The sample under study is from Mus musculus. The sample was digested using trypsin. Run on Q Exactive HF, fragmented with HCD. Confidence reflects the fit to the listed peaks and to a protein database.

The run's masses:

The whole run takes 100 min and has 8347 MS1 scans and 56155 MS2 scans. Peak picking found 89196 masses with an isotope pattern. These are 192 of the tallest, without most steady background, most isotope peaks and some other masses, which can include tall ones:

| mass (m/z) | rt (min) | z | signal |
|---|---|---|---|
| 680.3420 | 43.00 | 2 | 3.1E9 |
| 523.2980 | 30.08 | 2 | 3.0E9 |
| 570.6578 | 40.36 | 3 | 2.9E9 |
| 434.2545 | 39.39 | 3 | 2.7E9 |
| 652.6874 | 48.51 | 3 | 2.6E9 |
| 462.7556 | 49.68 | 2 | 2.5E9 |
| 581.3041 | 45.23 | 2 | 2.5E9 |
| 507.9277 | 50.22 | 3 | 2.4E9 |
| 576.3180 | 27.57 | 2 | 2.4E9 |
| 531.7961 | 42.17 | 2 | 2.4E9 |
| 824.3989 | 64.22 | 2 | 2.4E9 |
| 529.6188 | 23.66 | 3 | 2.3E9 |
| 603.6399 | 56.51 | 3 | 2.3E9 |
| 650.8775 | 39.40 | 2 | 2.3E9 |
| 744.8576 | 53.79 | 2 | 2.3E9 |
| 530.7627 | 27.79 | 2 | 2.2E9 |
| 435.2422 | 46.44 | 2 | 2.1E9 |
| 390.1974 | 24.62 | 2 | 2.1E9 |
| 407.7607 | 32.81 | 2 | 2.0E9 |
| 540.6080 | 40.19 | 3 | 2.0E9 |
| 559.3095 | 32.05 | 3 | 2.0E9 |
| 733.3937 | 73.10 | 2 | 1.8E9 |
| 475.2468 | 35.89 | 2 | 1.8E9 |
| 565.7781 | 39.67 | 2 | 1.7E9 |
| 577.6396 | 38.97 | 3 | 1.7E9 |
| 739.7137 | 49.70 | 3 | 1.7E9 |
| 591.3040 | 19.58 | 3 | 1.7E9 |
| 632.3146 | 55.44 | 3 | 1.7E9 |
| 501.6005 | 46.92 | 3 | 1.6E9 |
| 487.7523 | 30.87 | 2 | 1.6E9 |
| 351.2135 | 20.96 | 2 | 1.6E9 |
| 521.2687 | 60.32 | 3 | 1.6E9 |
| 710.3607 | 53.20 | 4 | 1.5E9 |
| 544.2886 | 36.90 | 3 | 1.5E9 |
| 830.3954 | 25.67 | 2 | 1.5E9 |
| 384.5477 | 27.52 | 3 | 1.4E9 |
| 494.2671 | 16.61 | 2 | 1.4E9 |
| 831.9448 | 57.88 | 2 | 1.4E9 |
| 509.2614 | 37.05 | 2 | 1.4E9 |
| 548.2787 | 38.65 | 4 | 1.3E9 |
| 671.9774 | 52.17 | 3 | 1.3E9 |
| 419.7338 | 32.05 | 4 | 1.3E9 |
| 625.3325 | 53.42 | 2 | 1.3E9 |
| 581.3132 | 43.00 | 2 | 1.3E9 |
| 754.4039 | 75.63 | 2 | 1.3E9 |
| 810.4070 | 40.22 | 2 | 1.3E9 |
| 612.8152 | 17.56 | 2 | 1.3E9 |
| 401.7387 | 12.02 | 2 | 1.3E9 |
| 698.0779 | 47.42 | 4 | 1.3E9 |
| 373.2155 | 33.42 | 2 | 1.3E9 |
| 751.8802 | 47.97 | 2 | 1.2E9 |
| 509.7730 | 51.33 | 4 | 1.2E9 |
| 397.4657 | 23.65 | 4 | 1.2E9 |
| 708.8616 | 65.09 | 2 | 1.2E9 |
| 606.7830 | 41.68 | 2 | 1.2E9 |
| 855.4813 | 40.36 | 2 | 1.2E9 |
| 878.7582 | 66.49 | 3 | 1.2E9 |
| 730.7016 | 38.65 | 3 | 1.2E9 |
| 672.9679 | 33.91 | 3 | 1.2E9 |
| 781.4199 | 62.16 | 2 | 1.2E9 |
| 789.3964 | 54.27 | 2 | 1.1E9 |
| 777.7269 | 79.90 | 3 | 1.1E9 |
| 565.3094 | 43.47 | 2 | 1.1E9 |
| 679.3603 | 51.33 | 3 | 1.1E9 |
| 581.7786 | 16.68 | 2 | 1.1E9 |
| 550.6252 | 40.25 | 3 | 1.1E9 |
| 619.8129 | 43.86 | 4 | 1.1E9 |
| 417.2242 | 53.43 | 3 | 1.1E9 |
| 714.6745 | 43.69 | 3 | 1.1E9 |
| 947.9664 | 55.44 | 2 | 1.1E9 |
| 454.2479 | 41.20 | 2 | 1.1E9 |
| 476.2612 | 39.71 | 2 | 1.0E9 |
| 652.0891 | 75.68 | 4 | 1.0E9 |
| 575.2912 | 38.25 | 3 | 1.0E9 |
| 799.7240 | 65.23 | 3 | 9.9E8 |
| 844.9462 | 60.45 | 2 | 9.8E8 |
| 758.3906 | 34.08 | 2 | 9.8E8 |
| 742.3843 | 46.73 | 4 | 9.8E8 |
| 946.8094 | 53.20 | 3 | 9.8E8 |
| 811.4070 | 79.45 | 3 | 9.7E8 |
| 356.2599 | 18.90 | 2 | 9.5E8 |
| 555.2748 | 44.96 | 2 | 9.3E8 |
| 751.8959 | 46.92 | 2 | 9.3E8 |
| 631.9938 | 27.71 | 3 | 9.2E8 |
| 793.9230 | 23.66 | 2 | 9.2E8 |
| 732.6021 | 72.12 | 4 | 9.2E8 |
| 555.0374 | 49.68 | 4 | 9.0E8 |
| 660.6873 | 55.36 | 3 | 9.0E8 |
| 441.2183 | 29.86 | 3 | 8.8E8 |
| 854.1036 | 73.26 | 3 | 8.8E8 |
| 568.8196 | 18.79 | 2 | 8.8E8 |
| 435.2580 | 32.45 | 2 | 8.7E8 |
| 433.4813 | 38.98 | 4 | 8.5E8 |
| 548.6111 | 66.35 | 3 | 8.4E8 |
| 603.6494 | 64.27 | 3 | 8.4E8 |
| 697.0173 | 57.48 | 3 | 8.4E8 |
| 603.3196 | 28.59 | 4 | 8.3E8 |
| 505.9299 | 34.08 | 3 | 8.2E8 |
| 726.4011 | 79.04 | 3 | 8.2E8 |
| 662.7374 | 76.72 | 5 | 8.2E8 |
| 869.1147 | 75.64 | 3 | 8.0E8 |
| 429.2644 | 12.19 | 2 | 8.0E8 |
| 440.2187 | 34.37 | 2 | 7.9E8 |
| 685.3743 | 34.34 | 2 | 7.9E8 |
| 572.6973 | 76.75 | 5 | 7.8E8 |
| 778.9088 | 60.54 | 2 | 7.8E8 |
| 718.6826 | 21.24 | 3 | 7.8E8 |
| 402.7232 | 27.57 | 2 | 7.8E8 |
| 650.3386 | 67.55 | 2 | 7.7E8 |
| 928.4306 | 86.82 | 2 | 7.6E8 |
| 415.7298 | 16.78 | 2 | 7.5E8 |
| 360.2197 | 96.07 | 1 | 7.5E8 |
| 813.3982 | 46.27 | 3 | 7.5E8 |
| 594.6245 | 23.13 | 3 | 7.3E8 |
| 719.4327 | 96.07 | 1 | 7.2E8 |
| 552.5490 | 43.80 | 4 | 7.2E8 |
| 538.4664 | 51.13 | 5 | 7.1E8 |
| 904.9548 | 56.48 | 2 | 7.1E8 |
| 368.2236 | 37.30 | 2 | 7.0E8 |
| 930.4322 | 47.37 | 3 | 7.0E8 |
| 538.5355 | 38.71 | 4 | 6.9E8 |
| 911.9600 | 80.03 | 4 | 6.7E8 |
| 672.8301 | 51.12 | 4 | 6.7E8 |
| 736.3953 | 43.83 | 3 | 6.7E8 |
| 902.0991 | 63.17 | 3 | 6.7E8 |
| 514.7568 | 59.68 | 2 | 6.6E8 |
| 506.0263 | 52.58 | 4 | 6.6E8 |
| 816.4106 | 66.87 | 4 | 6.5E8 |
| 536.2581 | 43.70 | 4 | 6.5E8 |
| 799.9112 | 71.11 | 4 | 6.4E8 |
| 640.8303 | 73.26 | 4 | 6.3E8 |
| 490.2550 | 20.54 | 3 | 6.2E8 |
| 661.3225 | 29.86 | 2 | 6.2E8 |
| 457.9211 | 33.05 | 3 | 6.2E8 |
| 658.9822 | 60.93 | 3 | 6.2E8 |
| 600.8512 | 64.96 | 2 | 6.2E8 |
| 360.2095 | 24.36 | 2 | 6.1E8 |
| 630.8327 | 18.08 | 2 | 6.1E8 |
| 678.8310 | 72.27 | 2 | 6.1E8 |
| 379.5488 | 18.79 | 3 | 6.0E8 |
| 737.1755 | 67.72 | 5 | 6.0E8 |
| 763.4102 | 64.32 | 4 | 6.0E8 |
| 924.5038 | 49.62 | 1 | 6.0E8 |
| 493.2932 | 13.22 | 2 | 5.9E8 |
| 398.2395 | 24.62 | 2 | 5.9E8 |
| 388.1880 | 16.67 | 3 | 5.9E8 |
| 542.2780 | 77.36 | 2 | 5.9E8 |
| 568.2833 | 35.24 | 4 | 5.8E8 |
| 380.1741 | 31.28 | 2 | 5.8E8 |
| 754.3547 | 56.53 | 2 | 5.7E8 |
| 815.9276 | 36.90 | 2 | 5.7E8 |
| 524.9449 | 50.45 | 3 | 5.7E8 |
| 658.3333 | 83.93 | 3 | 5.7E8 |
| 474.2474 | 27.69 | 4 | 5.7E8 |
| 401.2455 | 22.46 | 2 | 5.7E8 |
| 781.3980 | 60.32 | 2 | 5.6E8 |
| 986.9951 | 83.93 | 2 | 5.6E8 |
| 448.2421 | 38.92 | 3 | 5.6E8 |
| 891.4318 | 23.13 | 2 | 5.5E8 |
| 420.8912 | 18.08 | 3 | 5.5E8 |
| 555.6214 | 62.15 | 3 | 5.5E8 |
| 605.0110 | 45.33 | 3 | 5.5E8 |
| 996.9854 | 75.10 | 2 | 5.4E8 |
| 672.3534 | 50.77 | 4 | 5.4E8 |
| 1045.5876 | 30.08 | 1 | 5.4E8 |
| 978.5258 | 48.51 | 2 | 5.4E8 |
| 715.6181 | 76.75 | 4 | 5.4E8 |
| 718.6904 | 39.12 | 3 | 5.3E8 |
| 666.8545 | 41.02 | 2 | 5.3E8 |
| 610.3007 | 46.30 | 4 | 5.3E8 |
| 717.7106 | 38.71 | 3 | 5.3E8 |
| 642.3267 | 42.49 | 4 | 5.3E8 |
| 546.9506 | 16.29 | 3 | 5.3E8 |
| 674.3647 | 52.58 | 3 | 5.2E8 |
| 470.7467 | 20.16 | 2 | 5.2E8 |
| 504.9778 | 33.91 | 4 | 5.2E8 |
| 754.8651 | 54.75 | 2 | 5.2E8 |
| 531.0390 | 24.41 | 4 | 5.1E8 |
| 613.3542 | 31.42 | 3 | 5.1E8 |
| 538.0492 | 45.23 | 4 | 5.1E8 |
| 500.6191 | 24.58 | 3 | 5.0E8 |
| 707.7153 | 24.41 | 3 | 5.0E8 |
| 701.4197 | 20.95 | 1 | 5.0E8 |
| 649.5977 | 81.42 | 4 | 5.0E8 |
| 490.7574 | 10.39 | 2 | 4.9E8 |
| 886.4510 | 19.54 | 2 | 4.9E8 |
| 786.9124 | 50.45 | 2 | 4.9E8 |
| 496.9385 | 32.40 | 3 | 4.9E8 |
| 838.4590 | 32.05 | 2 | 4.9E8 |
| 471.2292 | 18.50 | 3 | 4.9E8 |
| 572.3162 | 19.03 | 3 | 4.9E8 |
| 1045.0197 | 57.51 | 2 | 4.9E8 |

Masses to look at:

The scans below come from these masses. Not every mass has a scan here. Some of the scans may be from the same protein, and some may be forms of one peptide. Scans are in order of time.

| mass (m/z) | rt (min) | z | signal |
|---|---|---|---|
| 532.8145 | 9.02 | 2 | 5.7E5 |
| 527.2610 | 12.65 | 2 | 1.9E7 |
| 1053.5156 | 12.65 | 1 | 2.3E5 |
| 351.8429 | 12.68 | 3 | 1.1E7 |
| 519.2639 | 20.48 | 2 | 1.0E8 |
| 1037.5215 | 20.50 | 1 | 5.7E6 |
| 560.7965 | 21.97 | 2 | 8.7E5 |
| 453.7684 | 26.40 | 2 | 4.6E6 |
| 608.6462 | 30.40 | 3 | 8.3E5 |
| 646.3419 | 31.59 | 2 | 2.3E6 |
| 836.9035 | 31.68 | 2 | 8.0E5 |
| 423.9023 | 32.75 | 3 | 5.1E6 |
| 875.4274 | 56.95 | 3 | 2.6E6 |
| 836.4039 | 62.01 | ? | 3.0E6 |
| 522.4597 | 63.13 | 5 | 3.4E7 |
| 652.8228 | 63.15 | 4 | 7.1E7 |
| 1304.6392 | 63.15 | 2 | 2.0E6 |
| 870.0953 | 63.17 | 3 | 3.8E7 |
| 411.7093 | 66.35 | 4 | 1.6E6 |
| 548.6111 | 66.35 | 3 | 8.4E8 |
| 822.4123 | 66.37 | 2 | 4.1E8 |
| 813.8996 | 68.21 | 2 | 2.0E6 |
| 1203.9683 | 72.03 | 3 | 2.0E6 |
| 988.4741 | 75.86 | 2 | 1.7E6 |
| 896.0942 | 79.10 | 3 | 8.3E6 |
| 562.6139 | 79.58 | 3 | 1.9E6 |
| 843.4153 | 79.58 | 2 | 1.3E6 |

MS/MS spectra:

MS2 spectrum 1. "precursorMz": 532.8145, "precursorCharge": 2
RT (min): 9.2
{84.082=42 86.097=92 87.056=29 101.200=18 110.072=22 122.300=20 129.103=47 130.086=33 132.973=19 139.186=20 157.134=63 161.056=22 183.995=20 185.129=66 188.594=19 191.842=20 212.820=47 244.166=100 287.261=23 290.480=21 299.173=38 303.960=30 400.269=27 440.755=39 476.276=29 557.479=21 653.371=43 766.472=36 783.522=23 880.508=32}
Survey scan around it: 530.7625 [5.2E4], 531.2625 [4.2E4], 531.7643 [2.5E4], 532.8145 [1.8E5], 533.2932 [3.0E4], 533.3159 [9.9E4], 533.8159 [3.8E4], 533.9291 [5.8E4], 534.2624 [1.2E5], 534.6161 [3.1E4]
Leading candidate: LANLSKH(+57.02)PK [55%]; alternatively LANLSK(+57.02)HPK [20%]; alternatively other [25%]
Source protein: Creatine kinase M-type (Ckm, P07310), if the peptide is right
Labelled peaks, assuming the first:
84.08 → imm. K-NH3
86.10 → imm. L/I
87.06 → imm. N
110.07 → imm. H
129.10 → y1-H2O
130.09 → y1-NH3
157.13 → a2
185.13 → b2
244.17 → y2
299.17 → b3
440.76 → y7(2+)
476.28 → y8(2+)
653.37 → y5
766.47 → y6
880.51 → y7

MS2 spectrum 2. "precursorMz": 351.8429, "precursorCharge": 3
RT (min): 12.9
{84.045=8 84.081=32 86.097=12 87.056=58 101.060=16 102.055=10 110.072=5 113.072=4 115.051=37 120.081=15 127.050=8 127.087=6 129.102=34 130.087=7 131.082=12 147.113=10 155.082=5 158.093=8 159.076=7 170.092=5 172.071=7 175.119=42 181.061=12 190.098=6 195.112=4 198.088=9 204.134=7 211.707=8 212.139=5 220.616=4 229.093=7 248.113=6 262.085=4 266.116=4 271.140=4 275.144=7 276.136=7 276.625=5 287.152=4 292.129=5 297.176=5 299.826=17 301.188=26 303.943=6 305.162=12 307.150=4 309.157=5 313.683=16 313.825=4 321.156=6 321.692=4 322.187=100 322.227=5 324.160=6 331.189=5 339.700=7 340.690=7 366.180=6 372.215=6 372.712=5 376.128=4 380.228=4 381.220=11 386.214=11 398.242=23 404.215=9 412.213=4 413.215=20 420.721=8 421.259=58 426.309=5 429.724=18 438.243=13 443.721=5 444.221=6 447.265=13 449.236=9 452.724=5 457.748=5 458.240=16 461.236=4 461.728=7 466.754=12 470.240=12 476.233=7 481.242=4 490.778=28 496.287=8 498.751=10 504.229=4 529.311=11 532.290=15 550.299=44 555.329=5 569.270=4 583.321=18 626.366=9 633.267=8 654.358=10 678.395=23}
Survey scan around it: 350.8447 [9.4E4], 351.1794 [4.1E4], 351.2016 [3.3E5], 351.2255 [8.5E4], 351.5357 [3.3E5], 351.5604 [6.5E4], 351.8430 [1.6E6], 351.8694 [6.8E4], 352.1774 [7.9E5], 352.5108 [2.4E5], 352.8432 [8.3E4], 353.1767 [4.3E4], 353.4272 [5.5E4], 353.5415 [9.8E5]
Leading candidate: GGNM(+15.99)KEVFR [99%]
Source protein: Creatine kinase M-type (Ckm, P07310)
Labelled peaks:
84.05 → imm. E-H2O
84.08 → imm. K-NH3
87.06 → a2
102.06 → imm. E
115.05 → b2
120.08 → imm. F
158.09 → y1-NH3
172.07 → internal-GN
175.12 → y1
229.09 → b3
262.09 → internal-NM(+15.99)
276.14 → internal-M(+15.99)K
305.16 → y2-NH3
322.19 → y2
331.19 → y5-NH3(2+)
339.70 → y5(2+)
376.13 → b4
381.22 → y6-CH4SO(2+)
404.22 → y6-H2O(2+)
413.22 → y6(2+)
421.26 → y3
438.24 → y7-CH4SO(2+)
461.24 → y7-H2O(2+)
461.73 → y7-NH3(2+)
466.75 → y8-CH4SO(2+)
470.24 → y7(2+)
498.75 → y8(2+)
504.23 → b5
532.29 → y4-H2O
550.30 → y4
569.27 → b6-CH4SO
633.27 → b6
678.40 → y5
Apparently also in the isolation window: ASERPLPPGK, charge 3, m/z 351.20; its peaks: y1 147.11, b2 159.08, y2 204.13, y3 301.19, y4 398.24, b4 444.22, b6 654.36

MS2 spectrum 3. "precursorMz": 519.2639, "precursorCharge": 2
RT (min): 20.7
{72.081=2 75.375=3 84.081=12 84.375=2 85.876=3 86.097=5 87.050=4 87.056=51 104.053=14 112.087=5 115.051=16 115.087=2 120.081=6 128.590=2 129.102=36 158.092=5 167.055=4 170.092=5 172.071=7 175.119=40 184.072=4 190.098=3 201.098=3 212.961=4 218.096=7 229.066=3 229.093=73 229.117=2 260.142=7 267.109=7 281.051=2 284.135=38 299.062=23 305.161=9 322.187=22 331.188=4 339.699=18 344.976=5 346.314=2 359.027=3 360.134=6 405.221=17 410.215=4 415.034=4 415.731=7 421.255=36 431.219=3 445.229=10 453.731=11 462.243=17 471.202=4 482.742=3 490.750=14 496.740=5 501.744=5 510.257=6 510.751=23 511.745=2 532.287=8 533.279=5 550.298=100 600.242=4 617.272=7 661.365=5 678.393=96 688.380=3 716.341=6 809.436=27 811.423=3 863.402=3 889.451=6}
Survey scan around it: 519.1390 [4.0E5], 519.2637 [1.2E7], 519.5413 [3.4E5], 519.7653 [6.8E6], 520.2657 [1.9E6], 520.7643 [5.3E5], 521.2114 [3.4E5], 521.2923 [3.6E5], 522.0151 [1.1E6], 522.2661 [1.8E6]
Compared with scan 2, this peptide measures about 15.99 Da lighter. Recurring here: scan 2's b2, b3, y1, y2, y3, y4, y5 and y5(2+). Shifted by that mass, divided by the ion's charge: that scan's b4 to 360.13, b6 to 617.27, y6(2+) to 405.22, y7(2+) to 462.24, y8(2+) to 490.75.
Leading candidate: GGNMKEVFR [99%]
Source protein: Creatine kinase M-type (Ckm, P07310)
Labelled peaks:
72.08 → imm. V
84.08 → imm. K-NH3
87.06 → a2
104.05 → imm. M
112.09 → imm. R-NH3
115.05 → b2
120.08 → imm. F
158.09 → y1-NH3
172.07 → internal-GN
175.12 → y1
201.10 → a3
229.09 → b3
229.12 → internal-EV
260.14 → internal-MK
305.16 → y2-NH3
322.19 → y2
331.19 → y5-NH3(2+)
339.70 → y5(2+)
360.13 → b4
405.22 → y6(2+)
421.26 → y3
453.73 → y7-NH3(2+)
462.24 → y7(2+)
471.20 → b5-NH3
490.75 → y8(2+)
510.26 → precursor-H2O(2+)
510.75 → precursor-NH3(2+)
532.29 → y4-H2O
550.30 → y4
600.24 → b6-NH3
617.27 → b6
661.37 → y5-NH3
678.39 → y5
716.34 → b7
809.44 → y6
863.40 → b8

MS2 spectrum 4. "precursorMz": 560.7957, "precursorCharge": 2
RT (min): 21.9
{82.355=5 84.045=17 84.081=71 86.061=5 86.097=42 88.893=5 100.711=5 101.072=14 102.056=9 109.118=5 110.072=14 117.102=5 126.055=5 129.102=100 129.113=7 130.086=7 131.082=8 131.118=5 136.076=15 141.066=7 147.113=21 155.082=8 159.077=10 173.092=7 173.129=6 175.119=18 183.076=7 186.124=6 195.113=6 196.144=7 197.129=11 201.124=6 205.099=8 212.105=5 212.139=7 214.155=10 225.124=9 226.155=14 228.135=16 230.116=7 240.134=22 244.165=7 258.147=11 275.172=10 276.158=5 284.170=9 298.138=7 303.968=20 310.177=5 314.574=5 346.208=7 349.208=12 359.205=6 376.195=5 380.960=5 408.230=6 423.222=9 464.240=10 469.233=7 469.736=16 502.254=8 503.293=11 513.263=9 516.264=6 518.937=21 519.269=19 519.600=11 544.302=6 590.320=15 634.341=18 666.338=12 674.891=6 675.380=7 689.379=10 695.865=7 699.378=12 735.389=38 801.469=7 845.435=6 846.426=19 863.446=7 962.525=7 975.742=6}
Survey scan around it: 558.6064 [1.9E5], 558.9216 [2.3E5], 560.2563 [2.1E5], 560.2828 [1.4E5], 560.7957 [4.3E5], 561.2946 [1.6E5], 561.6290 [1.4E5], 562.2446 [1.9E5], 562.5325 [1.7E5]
Leading candidate: GTVQTGLDTTK [99%]
Source protein: Perilipin-4 (Plin4, O88492)
Labelled peaks:
84.05 → imm. Q-NH3
84.08 → imm. K-NH3
86.10 → imm. L/I
101.07 → imm. Q
129.10 → y1-H2O
130.09 → y1-NH3
131.08 → a2
141.07 → b2-H2O
147.11 → y1
159.08 → b2
240.13 → b3-H2O
258.15 → b3
349.21 → y3
423.22 → y8-H2O(2+)
464.24 → y4
634.34 → y6
735.39 → y7
845.44 → y8-H2O
846.43 → y8-NH3
863.45 → y8
962.53 → y9

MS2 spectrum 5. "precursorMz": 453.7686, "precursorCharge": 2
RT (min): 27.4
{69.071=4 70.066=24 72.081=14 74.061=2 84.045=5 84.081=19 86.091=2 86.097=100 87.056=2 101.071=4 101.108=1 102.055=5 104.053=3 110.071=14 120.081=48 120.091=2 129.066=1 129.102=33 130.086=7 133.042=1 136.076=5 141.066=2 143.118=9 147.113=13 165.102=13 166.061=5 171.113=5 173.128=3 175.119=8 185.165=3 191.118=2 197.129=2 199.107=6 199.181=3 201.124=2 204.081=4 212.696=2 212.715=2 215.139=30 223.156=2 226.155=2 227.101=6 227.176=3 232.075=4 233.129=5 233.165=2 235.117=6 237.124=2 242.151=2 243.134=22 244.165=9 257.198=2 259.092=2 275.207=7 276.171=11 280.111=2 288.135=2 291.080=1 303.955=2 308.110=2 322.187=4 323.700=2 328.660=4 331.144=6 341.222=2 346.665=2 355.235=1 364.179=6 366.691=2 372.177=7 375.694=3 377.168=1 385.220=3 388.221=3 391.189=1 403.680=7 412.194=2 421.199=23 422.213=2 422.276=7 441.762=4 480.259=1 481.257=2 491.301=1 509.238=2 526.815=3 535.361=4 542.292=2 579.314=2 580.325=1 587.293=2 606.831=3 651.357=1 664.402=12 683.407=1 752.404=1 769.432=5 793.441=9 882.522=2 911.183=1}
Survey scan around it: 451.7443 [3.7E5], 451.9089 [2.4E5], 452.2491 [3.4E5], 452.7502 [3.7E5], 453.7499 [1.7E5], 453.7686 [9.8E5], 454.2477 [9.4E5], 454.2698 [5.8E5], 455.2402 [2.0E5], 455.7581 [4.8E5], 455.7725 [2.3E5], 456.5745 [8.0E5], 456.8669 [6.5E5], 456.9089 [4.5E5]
Leading candidate: IEEIFKK [99%]
Source protein: Creatine kinase M-type (Ckm, P07310)
Labelled peaks:
84.05 → imm. E-H2O
84.08 → imm. K-NH3
86.10 → imm. L/I
101.11 → imm. K
102.06 → imm. E
120.08 → imm. F
129.10 → y1-H2O
130.09 → y1-NH3
147.11 → y1
215.14 → a2
243.13 → b2
257.20 → y2-H2O
259.09 → internal-EE
275.21 → y2
276.17 → internal-FK
323.70 → y5-H2O(2+)
372.18 → b3
388.22 → y6-H2O(2+)
422.28 → y3
535.36 → y4
664.40 → y5
793.44 → y6

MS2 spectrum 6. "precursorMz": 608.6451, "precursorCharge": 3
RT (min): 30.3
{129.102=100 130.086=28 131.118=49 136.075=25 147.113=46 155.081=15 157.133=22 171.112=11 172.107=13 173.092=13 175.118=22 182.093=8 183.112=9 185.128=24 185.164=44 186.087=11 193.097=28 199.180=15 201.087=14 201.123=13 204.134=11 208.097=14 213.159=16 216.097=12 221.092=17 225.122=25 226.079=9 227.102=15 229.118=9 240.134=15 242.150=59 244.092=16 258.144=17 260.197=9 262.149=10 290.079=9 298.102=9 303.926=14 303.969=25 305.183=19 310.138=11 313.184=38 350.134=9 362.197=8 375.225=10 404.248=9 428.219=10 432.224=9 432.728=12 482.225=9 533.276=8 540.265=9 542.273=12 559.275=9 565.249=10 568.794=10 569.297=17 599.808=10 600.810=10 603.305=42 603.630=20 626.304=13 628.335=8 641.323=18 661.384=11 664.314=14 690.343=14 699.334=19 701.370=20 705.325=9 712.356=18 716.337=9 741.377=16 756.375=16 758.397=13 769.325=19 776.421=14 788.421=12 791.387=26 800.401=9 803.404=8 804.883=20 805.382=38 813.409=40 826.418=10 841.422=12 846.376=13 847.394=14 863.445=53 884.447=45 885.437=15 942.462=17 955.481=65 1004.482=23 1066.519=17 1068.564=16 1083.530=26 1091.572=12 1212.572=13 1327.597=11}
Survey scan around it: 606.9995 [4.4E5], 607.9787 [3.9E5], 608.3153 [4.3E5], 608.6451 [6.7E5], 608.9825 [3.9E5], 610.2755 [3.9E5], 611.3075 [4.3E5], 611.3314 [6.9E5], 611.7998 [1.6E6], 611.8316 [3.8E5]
Leading candidate: LQALAN(+0.98)EQAATAHEVEK [70%]; alternatively LQALANEQAATAHEVEK as its M+1 isotope [20%]
Source protein: Kinectin 1 (Ktn1, F8VQC7)
Labelled peaks, assuming the first:
129.10 → y1-H2O
130.09 → y1-NH3
147.11 → y1
225.12 → b2-NH3
242.15 → b2
258.14 → y2-H2O
313.18 → b3
375.23 → y3
533.28 → y10-H2O(2+)
542.27 → y10(2+)
641.32 → y5
664.31 → y12(2+)
712.36 → y6
716.34 → b14-H2O(2+)
741.38 → b7
756.38 → y14(2+)
813.41 → y7
847.39 → y16-NH3(2+)
884.45 → y8
955.48 → y9
1066.52 → y10-NH3
1083.53 → y10
1212.57 → y11
1327.60 → y12

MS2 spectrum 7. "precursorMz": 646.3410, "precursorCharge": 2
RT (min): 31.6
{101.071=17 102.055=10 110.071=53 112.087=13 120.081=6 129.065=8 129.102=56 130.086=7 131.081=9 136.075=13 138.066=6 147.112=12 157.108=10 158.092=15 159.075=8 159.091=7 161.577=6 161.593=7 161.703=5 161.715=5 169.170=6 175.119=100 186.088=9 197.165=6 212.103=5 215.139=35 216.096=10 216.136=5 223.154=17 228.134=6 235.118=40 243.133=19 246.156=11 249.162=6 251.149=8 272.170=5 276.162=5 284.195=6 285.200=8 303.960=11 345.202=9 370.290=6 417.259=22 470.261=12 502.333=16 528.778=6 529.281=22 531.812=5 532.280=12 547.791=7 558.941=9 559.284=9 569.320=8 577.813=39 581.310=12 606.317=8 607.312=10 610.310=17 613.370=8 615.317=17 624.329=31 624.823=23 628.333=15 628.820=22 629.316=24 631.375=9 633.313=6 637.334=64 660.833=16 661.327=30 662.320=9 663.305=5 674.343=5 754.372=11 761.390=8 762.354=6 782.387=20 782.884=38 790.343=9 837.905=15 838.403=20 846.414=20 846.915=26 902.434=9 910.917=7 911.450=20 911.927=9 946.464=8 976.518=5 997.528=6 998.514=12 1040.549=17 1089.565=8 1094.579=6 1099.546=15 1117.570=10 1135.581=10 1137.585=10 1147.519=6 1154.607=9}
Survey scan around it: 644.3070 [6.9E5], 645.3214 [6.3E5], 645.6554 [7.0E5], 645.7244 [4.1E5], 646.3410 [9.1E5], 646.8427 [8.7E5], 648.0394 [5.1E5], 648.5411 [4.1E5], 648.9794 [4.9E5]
Leading candidate: HPKFEEILTR with a sodium ion in place of a proton (+21.982 Da); the site is not settled [90%]
Source protein: Creatine kinase M-type (Ckm, P07310)
Labelled peaks:
102.06 → imm. E
110.07 → imm. H
112.09 → imm. R-NH3
120.08 → imm. F
157.11 → y1-H2O
158.09 → y1-NH3
175.12 → y1
235.12 → b2
276.16 → y2
345.20 → b3-H2O
502.33 → y4
529.28 → y8(2+)
559.28 → b9(2+)
577.81 → y9(2+)
613.37 → y5-H2O
631.38 → y5
637.33 → precursor-H2O(2+)
762.35 → a6
782.39 → y6
790.34 → b6
911.45 → y7-H2O
998.51 → b8-H2O
1040.55 → y8-NH3
1089.57 → a9
1099.55 → b9-H2O
1117.57 → b9
1137.59 → y9-NH3
1154.61 → y9

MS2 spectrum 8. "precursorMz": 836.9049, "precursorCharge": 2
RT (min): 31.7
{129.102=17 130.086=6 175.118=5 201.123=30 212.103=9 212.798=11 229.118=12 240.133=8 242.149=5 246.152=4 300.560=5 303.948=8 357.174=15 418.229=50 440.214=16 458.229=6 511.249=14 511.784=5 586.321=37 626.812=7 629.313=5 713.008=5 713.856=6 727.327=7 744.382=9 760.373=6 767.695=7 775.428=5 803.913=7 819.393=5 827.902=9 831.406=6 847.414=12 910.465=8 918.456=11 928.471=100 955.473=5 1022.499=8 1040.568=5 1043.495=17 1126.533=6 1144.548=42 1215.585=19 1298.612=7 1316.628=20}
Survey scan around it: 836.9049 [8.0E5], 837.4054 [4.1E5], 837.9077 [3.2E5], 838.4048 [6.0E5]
Leading candidate: DLQTATDPSGTPAPSSK [99%]
Source protein: Perilipin-4 (Plin4, O88492)
Labelled peaks:
129.10 → y1-H2O
130.09 → y1-NH3
201.12 → a2
229.12 → b2
242.15 → internal-LQ
357.17 → b3
418.23 → y4
440.21 → b4-H2O
458.23 → b4
511.25 → b5-H2O
586.32 → y6
727.33 → b7-H2O
744.38 → y8
827.90 → precursor-H2O(2+)
831.41 → y9
910.47 → y10-H2O
928.47 → y10
1043.50 → y11
1126.53 → y12-H2O
1144.55 → y12
1215.59 → y13
1298.61 → y14-H2O
1316.63 → y14

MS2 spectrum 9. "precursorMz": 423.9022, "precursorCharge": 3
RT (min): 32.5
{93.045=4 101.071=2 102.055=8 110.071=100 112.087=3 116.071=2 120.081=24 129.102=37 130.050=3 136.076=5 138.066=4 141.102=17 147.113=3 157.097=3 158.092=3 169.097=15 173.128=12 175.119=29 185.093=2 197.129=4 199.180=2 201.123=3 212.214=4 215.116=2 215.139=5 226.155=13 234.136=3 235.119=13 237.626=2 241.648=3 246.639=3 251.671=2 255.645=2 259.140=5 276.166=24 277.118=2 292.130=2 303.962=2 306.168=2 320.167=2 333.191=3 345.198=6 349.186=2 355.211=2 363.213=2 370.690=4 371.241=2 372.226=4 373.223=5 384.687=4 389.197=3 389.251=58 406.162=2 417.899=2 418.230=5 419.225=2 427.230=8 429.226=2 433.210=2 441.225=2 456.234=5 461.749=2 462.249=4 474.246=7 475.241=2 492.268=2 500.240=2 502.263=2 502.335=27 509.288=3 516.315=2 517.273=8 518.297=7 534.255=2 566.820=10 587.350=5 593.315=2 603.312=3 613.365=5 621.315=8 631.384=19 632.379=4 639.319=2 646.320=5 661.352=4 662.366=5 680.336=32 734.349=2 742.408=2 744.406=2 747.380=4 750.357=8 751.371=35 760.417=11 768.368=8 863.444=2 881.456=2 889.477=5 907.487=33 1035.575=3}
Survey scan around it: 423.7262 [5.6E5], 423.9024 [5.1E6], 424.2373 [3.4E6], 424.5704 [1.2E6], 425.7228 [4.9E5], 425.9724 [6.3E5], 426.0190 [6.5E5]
Relative to scan 7, this peptide measures about 21.98 Da lighter. The peaks in common include scan 7's b2, y1, y2, y4 and y5. Shifted by that mass, divided by the ion's charge: scan 7's b6 to 768.37, y6 to 760.42, y8(2+) to 518.30, y9(2+) to 566.82.
Leading candidate: HPKFEEILTR [99%]
Source protein: Creatine kinase M-type (Ckm, P07310)
Labelled peaks:
102.06 → imm. E
110.07 → imm. H
112.09 → imm. R-NH3
120.08 → imm. F
158.09 → y1-NH3
175.12 → y1
197.13 → internal-LT-H2O
215.14 → internal-LT
226.16 → internal-PK
235.12 → b2
246.64 → b4-H2O(2+)
251.67 → y4(2+)
255.65 → b4(2+)
259.14 → y2-NH3
276.17 → y2
277.12 → internal-FE
320.17 → b5(2+)
345.20 → b3-H2O
363.21 → b3
371.24 → y3-H2O
372.23 → y3-NH3
373.22 → internal-PKF
384.69 → b6(2+)
389.25 → y3
406.16 → internal-FEE
417.90 → precursor-H2O(3+)
418.23 → precursor-NH3(3+)
441.23 → b7(2+)
492.27 → b4-H2O
502.26 → internal-PKFE
502.34 → y4
509.29 → y8-H2O(2+)
518.30 → y8(2+)
534.26 → internal-KFEE
566.82 → y9(2+)
613.37 → y5-H2O
621.32 → b5-H2O
631.38 → y5
639.32 → b5
742.41 → y6-H2O
750.36 → b6-H2O
760.42 → y6
768.37 → b6
863.44 → b7-H2O
881.46 → b7
889.48 → y7-H2O
907.49 → y7
1035.58 → y8

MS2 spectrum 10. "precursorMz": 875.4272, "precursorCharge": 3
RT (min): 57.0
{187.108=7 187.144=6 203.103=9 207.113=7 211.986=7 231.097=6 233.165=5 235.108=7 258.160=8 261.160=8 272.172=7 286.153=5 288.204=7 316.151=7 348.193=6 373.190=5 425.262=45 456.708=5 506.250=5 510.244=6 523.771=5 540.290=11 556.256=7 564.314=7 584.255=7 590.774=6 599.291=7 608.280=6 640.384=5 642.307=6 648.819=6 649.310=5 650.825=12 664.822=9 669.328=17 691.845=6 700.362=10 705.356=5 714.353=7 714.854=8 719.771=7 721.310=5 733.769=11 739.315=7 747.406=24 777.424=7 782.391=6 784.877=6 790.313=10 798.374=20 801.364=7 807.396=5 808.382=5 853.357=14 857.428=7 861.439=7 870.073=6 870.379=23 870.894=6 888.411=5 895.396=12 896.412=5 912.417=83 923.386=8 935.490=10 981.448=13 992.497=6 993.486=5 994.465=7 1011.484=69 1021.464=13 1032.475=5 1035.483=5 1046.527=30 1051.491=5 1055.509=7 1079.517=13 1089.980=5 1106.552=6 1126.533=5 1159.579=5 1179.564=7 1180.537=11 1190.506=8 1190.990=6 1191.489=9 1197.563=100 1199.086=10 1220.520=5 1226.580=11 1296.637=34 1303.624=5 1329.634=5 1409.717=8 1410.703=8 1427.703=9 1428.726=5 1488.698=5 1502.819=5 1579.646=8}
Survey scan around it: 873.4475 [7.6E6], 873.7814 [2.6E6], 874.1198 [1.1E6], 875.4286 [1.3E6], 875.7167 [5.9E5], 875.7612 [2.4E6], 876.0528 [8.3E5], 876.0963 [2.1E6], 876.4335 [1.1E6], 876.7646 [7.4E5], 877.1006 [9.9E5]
Leading candidate: GIW(+15.99)HNDNKSFLVWVNEEDHLR [60%]; alternatively other [40%]
Source protein: Creatine kinase M-type (Ckm, P07310), if the peptide is right
Labelled peaks:
207.11 → internal-SF-CO
233.17 → internal-FL-CO
235.11 → internal-SF
258.16 → internal-VW-CO
261.16 → internal-FL
286.15 → internal-VW
288.20 → y2
348.19 → internal-SFL
373.19 → b3
425.26 → y3
456.71 → y7(2+)
506.25 → y8(2+)
510.24 → b4
540.29 → y4
590.77 → y9-NH3(2+)
599.29 → y9(2+)
608.28 → b10(2+)
648.82 → y10(2+)
664.82 → b11(2+)
669.33 → y5
705.36 → y11(2+)
714.35 → b12(2+)
714.85 → b12(2+) iso1
721.31 → b6-H2O
739.32 → b6
798.37 → y6
807.40 → b13(2+)
853.36 → b7
895.40 → y7-NH3
912.42 → y7
981.45 → b8
993.49 → y8-H2O
994.47 → y8-NH3
1011.48 → y8
1126.53 → y18(2+)
1179.56 → y9-H2O
1180.54 → y9-NH3
1197.56 → y9
1296.64 → y10
1409.72 → y11
1427.70 → b12

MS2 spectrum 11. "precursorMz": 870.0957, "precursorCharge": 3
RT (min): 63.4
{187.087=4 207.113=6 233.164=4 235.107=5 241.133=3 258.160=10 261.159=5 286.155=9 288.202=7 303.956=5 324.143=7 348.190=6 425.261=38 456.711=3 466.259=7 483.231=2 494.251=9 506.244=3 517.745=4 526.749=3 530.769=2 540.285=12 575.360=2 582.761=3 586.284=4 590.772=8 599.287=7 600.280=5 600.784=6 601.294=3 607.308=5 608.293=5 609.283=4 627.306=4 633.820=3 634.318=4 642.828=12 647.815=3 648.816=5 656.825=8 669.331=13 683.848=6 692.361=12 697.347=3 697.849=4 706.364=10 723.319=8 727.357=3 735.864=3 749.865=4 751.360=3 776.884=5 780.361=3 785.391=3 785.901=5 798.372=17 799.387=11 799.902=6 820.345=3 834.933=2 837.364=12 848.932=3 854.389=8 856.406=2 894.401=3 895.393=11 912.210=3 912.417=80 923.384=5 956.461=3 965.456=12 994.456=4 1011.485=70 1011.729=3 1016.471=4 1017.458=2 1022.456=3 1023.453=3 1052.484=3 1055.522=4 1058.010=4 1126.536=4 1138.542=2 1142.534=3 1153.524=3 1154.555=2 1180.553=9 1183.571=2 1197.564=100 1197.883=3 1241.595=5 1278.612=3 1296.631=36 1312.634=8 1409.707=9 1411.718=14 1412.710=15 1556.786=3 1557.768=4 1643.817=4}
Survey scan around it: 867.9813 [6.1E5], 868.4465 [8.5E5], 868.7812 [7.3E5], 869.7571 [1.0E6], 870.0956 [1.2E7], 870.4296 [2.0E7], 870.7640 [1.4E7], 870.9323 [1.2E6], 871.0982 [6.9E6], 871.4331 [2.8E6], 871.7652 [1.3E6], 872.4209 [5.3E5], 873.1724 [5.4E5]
Leading candidate: GIWHNDNKSFLVWVNEEDHLR [99%]
Source protein: Creatine kinase M-type (Ckm, P07310)
Labelled peaks:
207.11 → internal-SF-CO
233.16 → internal-FL-CO
235.11 → internal-SF
258.16 → internal-VW-CO
261.16 → internal-FL
286.16 → internal-VW
288.20 → y2
324.14 → internal-WH
348.19 → internal-SFL
425.26 → y3
456.71 → y7(2+)
466.26 → a4
483.23 → b8(2+)
494.25 → b4
506.24 → y8(2+)
517.75 → b9-H2O(2+)
526.75 → b9(2+)
540.29 → y4
590.77 → y9-NH3(2+)
599.29 → y9(2+)
600.28 → b10(2+)
600.78 → b10(2+) iso1
608.29 → b5
647.82 → b11-H2O(2+)
648.82 → y10(2+)
656.83 → b11(2+)
669.33 → y5
697.35 → b12-H2O(2+)
697.85 → b12-NH3(2+)
706.36 → b12(2+)
723.32 → b6
751.36 → y18(3+)
780.36 → y6-H2O
798.37 → y6
799.39 → b13(2+)
820.35 → b7-NH3
837.36 → b7
848.93 → b14(2+)
894.40 → y7-H2O
895.39 → y7-NH3
912.42 → y7
965.46 → b8
994.46 → y8-NH3
1011.49 → y8
1052.48 → b9
1058.01 → y17(2+)
1126.54 → y18(2+)
1180.55 → y9-NH3
1197.56 → y9
1278.61 → y10-H2O
1296.63 → y10
1312.63 → b11
1409.71 → y11
1411.72 → b12
1412.71 → b12 iso1
1556.79 → y12
1643.82 → y13

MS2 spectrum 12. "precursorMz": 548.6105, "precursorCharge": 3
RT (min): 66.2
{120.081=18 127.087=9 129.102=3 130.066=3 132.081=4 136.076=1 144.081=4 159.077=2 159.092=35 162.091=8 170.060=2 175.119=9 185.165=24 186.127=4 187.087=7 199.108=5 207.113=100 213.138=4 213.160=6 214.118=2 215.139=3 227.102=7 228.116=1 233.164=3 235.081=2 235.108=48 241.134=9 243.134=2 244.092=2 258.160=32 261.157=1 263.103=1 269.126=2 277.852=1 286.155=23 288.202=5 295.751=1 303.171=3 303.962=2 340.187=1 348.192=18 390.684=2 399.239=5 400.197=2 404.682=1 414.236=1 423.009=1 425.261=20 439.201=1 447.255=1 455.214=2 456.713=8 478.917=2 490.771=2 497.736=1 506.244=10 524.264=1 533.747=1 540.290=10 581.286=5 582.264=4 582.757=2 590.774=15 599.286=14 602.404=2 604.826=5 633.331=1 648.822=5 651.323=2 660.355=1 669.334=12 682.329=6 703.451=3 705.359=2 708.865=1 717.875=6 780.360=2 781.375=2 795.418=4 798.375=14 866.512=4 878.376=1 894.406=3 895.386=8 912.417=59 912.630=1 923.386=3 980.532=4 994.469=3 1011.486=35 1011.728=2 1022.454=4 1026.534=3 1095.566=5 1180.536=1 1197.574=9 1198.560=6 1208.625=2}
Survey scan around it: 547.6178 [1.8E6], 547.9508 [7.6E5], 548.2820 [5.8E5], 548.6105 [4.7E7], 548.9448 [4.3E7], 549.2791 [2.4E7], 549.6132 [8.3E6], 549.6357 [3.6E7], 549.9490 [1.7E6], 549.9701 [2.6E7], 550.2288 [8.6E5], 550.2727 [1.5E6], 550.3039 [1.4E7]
Relative to scan 11, this peptide measures about 964.46 Da lighter. Recurring here: scan 11's y6, y7, y7(2+), y8, y8(2+), y9, y9(2+) and y10(2+). Moved by the same mass: that scan's b12 to 447.26 (b4 here).
Leading candidate: SFLVWVNEEDHLR [99%]
Source protein: Creatine kinase M-type (Ckm, P07310)
Labelled peaks:
120.08 → imm. F
159.09 → imm. W
175.12 → y1
185.17 → internal-LV-CO
207.11 → a2
213.14 → y3(2+)
213.16 → internal-LV
214.12 → internal-VN
235.11 → b2
244.09 → internal-NE
258.16 → internal-VW-CO
286.16 → internal-VW
288.20 → y2
348.19 → b3
390.68 → y6-H2O(2+)
399.24 → internal-LVW
400.20 → internal-WVN
425.26 → y3
447.26 → b4
456.71 → y7(2+)
497.74 → y8-NH3(2+)
506.24 → y8(2+)
540.29 → y4
590.77 → y9-NH3(2+)
599.29 → y9(2+)
648.82 → y10(2+)
651.32 → y5-H2O
669.33 → y5
705.36 → y11(2+)
780.36 → y6-H2O
798.38 → y6
894.41 → y7-H2O
895.39 → y7-NH3
912.42 → y7
994.47 → y8-NH3
1011.49 → y8
1180.54 → y9-NH3
1197.57 → y9

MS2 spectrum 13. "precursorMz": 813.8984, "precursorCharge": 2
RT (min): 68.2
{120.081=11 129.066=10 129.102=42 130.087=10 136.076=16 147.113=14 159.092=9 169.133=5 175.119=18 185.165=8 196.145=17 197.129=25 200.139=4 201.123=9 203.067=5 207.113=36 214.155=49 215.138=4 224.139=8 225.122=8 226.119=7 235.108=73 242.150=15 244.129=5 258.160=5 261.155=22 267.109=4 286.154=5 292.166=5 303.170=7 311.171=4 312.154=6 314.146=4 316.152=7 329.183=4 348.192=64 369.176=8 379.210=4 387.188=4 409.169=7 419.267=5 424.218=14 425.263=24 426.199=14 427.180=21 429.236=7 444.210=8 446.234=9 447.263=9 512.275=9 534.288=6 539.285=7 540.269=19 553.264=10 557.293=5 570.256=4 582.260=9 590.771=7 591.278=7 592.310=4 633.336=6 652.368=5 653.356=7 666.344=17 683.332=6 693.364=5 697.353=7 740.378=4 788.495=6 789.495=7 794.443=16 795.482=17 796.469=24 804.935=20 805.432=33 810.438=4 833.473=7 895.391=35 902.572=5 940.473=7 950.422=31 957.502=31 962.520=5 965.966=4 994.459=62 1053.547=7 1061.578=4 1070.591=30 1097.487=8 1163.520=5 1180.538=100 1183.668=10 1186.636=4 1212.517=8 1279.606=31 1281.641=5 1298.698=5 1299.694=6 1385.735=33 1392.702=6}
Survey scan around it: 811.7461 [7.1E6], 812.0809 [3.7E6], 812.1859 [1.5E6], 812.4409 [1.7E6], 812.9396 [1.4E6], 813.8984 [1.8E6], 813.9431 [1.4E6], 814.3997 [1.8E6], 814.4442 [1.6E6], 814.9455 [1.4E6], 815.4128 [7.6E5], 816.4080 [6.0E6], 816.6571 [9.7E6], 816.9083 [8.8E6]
Relative to scan 12, this peptide measures about 17.03 Da lighter. The peaks in common include that scan's b2, b3, b4, y1 and y3. Shifted by that mass, divided by the ion's charge: that scan's y7 to 895.39, y8 to 994.46, y9 to 1180.54, y9(2+) to 590.77.
Leading candidate: SFLVWVN(-17.03)EEDHLR [70%]; alternatively other [30%]
Source protein: Creatine kinase M-type (Ckm, P07310), if the peptide is right
Labelled peaks:
120.08 → imm. F
159.09 → imm. W
175.12 → y1
207.11 → a2
235.11 → b2
348.19 → b3
419.27 → a4
425.26 → y3
447.26 → b4
582.26 → y9-NH3(2+)
590.77 → y9(2+)
591.28 → y9(2+) iso1
633.34 → b5
895.39 → y7
994.46 → y8
1163.52 → y9-NH3
1180.54 → y9
1279.61 → y10
1392.70 → y11

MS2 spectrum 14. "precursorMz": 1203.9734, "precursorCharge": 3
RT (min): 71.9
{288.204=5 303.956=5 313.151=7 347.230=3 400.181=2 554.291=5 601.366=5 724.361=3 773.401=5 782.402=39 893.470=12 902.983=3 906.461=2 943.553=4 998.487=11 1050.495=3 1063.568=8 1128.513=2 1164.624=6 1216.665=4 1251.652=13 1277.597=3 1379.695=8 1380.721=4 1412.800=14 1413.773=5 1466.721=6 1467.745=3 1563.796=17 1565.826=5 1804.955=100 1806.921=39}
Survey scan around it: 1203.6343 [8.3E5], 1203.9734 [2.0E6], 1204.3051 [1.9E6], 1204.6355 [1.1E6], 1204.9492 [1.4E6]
Leading candidate: SLSPIIGKDVLTSTYGATAETLSTSTTTHVTKTVK as its M+1 isotope [35%]; alternatively other [65%]
Source protein: Band 4.1-like protein 1 (Epb41l1, Q9Z2H5), if the peptide is right
Labelled peaks:
347.23 → y3
902.98 → b18(2+)
1412.80 → b14
1467.75 → b29(2+)
1804.96 → b18

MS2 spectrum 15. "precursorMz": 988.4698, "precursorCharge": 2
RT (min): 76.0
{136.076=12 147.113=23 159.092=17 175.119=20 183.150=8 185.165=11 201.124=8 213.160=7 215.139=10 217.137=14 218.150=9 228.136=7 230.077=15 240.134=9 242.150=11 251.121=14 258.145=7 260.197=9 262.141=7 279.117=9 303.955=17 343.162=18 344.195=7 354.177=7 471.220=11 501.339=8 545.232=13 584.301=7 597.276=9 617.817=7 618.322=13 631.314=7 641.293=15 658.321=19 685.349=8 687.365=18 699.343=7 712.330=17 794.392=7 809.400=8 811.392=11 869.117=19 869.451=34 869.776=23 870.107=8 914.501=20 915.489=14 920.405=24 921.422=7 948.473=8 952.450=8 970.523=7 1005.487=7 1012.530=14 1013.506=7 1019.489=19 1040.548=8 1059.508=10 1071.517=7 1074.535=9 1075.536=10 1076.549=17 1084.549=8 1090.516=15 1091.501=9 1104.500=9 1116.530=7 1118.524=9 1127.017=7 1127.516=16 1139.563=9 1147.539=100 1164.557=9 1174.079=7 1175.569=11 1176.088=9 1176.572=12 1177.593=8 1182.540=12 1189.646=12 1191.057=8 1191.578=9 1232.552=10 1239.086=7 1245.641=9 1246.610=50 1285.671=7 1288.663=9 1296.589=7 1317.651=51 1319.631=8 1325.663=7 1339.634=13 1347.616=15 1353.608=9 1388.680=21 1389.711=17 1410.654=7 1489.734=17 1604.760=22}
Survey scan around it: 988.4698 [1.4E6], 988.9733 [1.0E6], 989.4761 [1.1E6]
Leading candidate: GTGGVDTAAVGAVFDISN(-17.03)ADR [70%]; alternatively other [30%]
Source protein: Creatine kinase M-type (Ckm, P07310), if the peptide is right
Labelled peaks:
175.12 → y1
228.14 → internal-AVG
242.15 → internal-AAV
354.18 → b5-H2O
545.23 → y5
641.29 → b8-H2O
658.32 → y6
712.33 → b9-H2O
811.39 → b10-H2O
920.41 → y8
1019.49 → y9
1090.52 → y10
1147.54 → y11
1246.61 → y12
1317.65 → y13
1388.68 → y14
1489.73 → y15
1604.76 → y16

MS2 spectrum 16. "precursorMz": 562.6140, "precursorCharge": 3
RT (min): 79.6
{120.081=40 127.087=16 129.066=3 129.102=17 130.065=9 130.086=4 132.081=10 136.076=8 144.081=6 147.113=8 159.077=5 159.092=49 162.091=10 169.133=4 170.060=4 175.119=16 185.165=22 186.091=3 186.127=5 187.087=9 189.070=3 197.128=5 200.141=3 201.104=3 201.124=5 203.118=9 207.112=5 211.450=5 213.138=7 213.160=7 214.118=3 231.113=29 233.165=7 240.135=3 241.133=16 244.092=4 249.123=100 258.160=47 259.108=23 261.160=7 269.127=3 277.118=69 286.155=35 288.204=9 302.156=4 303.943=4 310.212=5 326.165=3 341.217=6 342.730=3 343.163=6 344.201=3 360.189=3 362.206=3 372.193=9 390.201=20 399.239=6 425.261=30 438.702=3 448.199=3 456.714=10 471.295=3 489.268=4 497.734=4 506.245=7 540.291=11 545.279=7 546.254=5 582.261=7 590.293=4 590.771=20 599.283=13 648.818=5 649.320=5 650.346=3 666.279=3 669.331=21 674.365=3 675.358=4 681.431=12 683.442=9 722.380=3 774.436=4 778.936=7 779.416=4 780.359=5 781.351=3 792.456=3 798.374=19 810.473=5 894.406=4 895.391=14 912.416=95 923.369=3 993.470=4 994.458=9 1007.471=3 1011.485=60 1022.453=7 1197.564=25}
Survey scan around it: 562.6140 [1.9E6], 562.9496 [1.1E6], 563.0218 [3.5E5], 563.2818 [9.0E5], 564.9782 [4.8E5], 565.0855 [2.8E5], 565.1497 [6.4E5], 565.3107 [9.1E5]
Relative to scan 12, this peptide measures about 42.01 Da heavier. The peaks in common include scan 12's y6, y7, y7(2+), y8, y8(2+), y9, y9(2+) and y10(2+). Shifted by that mass: scan 12's b2 to 277.12, b3 to 390.20, b4 to 489.27.
Leading candidate: (+42.01)-SFLVWVNEEDHLR [85%]; alternatively other [15%]
Source protein: Creatine kinase M-type (Ckm, P07310)
Labelled peaks:
120.08 → imm. F
159.09 → imm. W
175.12 → y1
185.17 → internal-LV-CO
213.14 → y3(2+)
213.16 → internal-LV
214.12 → internal-VN
233.17 → internal-FL-CO
244.09 → internal-NE
249.12 → a2
258.16 → internal-VW-CO
259.11 → b2-H2O
261.16 → internal-FL
277.12 → b2
286.16 → internal-VW
288.20 → y2
326.17 → y5-H2O(2+)
343.16 → internal-VNE
362.21 → a3
372.19 → b3-H2O
390.20 → b3
399.24 → internal-LVW
425.26 → y3
448.20 → y7-NH3(2+)
456.71 → y7(2+)
489.27 → b4
497.73 → y8-NH3(2+)
506.25 → y8(2+)
540.29 → y4
590.77 → y9-NH3(2+)
599.28 → y9(2+)
648.82 → y10(2+)
649.32 → y10(2+) iso1
669.33 → y5
675.36 → b5
780.36 → y6-H2O
781.35 → y6-NH3
798.37 → y6
894.41 → y7-H2O
895.39 → y7-NH3
912.42 → y7
993.47 → y8-H2O
994.46 → y8-NH3
1011.49 → y8
1197.56 → y9

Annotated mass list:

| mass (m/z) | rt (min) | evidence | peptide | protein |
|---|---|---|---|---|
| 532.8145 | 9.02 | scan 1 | LANLSKH(+57.02)PK (uncertain) | Ckm, if the peptide is right |
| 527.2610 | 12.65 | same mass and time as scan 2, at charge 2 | GGNM(+15.99)KEVFR | Ckm |
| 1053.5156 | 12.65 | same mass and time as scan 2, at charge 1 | GGNM(+15.99)KEVFR | Ckm |
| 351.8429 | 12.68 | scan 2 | GGNM(+15.99)KEVFR | Ckm |
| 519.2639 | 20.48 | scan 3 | GGNMKEVFR | Ckm |
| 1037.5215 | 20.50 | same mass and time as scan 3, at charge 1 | GGNMKEVFR | Ckm |
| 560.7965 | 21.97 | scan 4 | GTVQTGLDTTK | Plin4 |
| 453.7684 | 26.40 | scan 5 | IEEIFKK | Ckm |
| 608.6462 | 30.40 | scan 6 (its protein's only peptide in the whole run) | LQALAN(+0.98)EQAATAHEVEK (uncertain) | Ktn1 (rests on one peptide) |
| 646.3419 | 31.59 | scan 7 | HPKFEEILTR, carrying a sodium ion in place of a proton (+21.982 Da) at an undetermined site | Ckm |
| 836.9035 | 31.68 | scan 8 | DLQTATDPSGTPAPSSK | Plin4 |
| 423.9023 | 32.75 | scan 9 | HPKFEEILTR | Ckm |
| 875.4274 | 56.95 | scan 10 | GIW(+15.99)HNDNKSFLVWVNEEDHLR (uncertain) | Ckm, if the peptide is right |
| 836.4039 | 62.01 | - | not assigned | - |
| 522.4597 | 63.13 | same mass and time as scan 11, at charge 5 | GIWHNDNKSFLVWVNEEDHLR | Ckm |
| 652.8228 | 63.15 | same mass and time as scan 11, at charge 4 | GIWHNDNKSFLVWVNEEDHLR | Ckm |
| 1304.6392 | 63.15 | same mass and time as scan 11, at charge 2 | GIWHNDNKSFLVWVNEEDHLR | Ckm |
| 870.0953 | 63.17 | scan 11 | GIWHNDNKSFLVWVNEEDHLR | Ckm |
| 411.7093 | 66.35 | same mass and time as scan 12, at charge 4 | SFLVWVNEEDHLR | Ckm |
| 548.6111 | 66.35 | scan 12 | SFLVWVNEEDHLR | Ckm |
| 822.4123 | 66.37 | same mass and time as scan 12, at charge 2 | SFLVWVNEEDHLR | Ckm |
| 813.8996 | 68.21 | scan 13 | SFLVWVN(-17.03)EEDHLR (uncertain) | Ckm, if the peptide is right |
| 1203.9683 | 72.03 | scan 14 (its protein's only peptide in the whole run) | SLSPIIGKDVLTSTYGATAETLSTSTTTHVTKTVK as its M+1 isotope (only a guess) | Epb41l1, if the peptide is right (rests on one peptide) |
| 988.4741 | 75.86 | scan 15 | GTGGVDTAAVGAVFDISN(-17.03)ADR (uncertain) | Ckm, if the peptide is right |
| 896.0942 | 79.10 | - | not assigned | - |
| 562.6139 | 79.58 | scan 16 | (+42.01)-SFLVWVNEEDHLR | Ckm |
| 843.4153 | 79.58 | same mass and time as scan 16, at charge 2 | (+42.01)-SFLVWVNEEDHLR | Ckm |

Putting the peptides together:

- Scans 2, 3, 5, 7, 9, 11, 12 and 16: 5 peptides of Creatine kinase M-type (Ckm, P07310). These scans cover residues 216-236, 243-251, 260-266 and 305-314 of its 381 residues. Scans 1, 10, 13 and 15 may belong here too.
- Scans 4 and 8: 2 peptides of Perilipin-4 (Plin4, O88492). These scans cover residues 47-63 and 180-190 of its 1403 residues.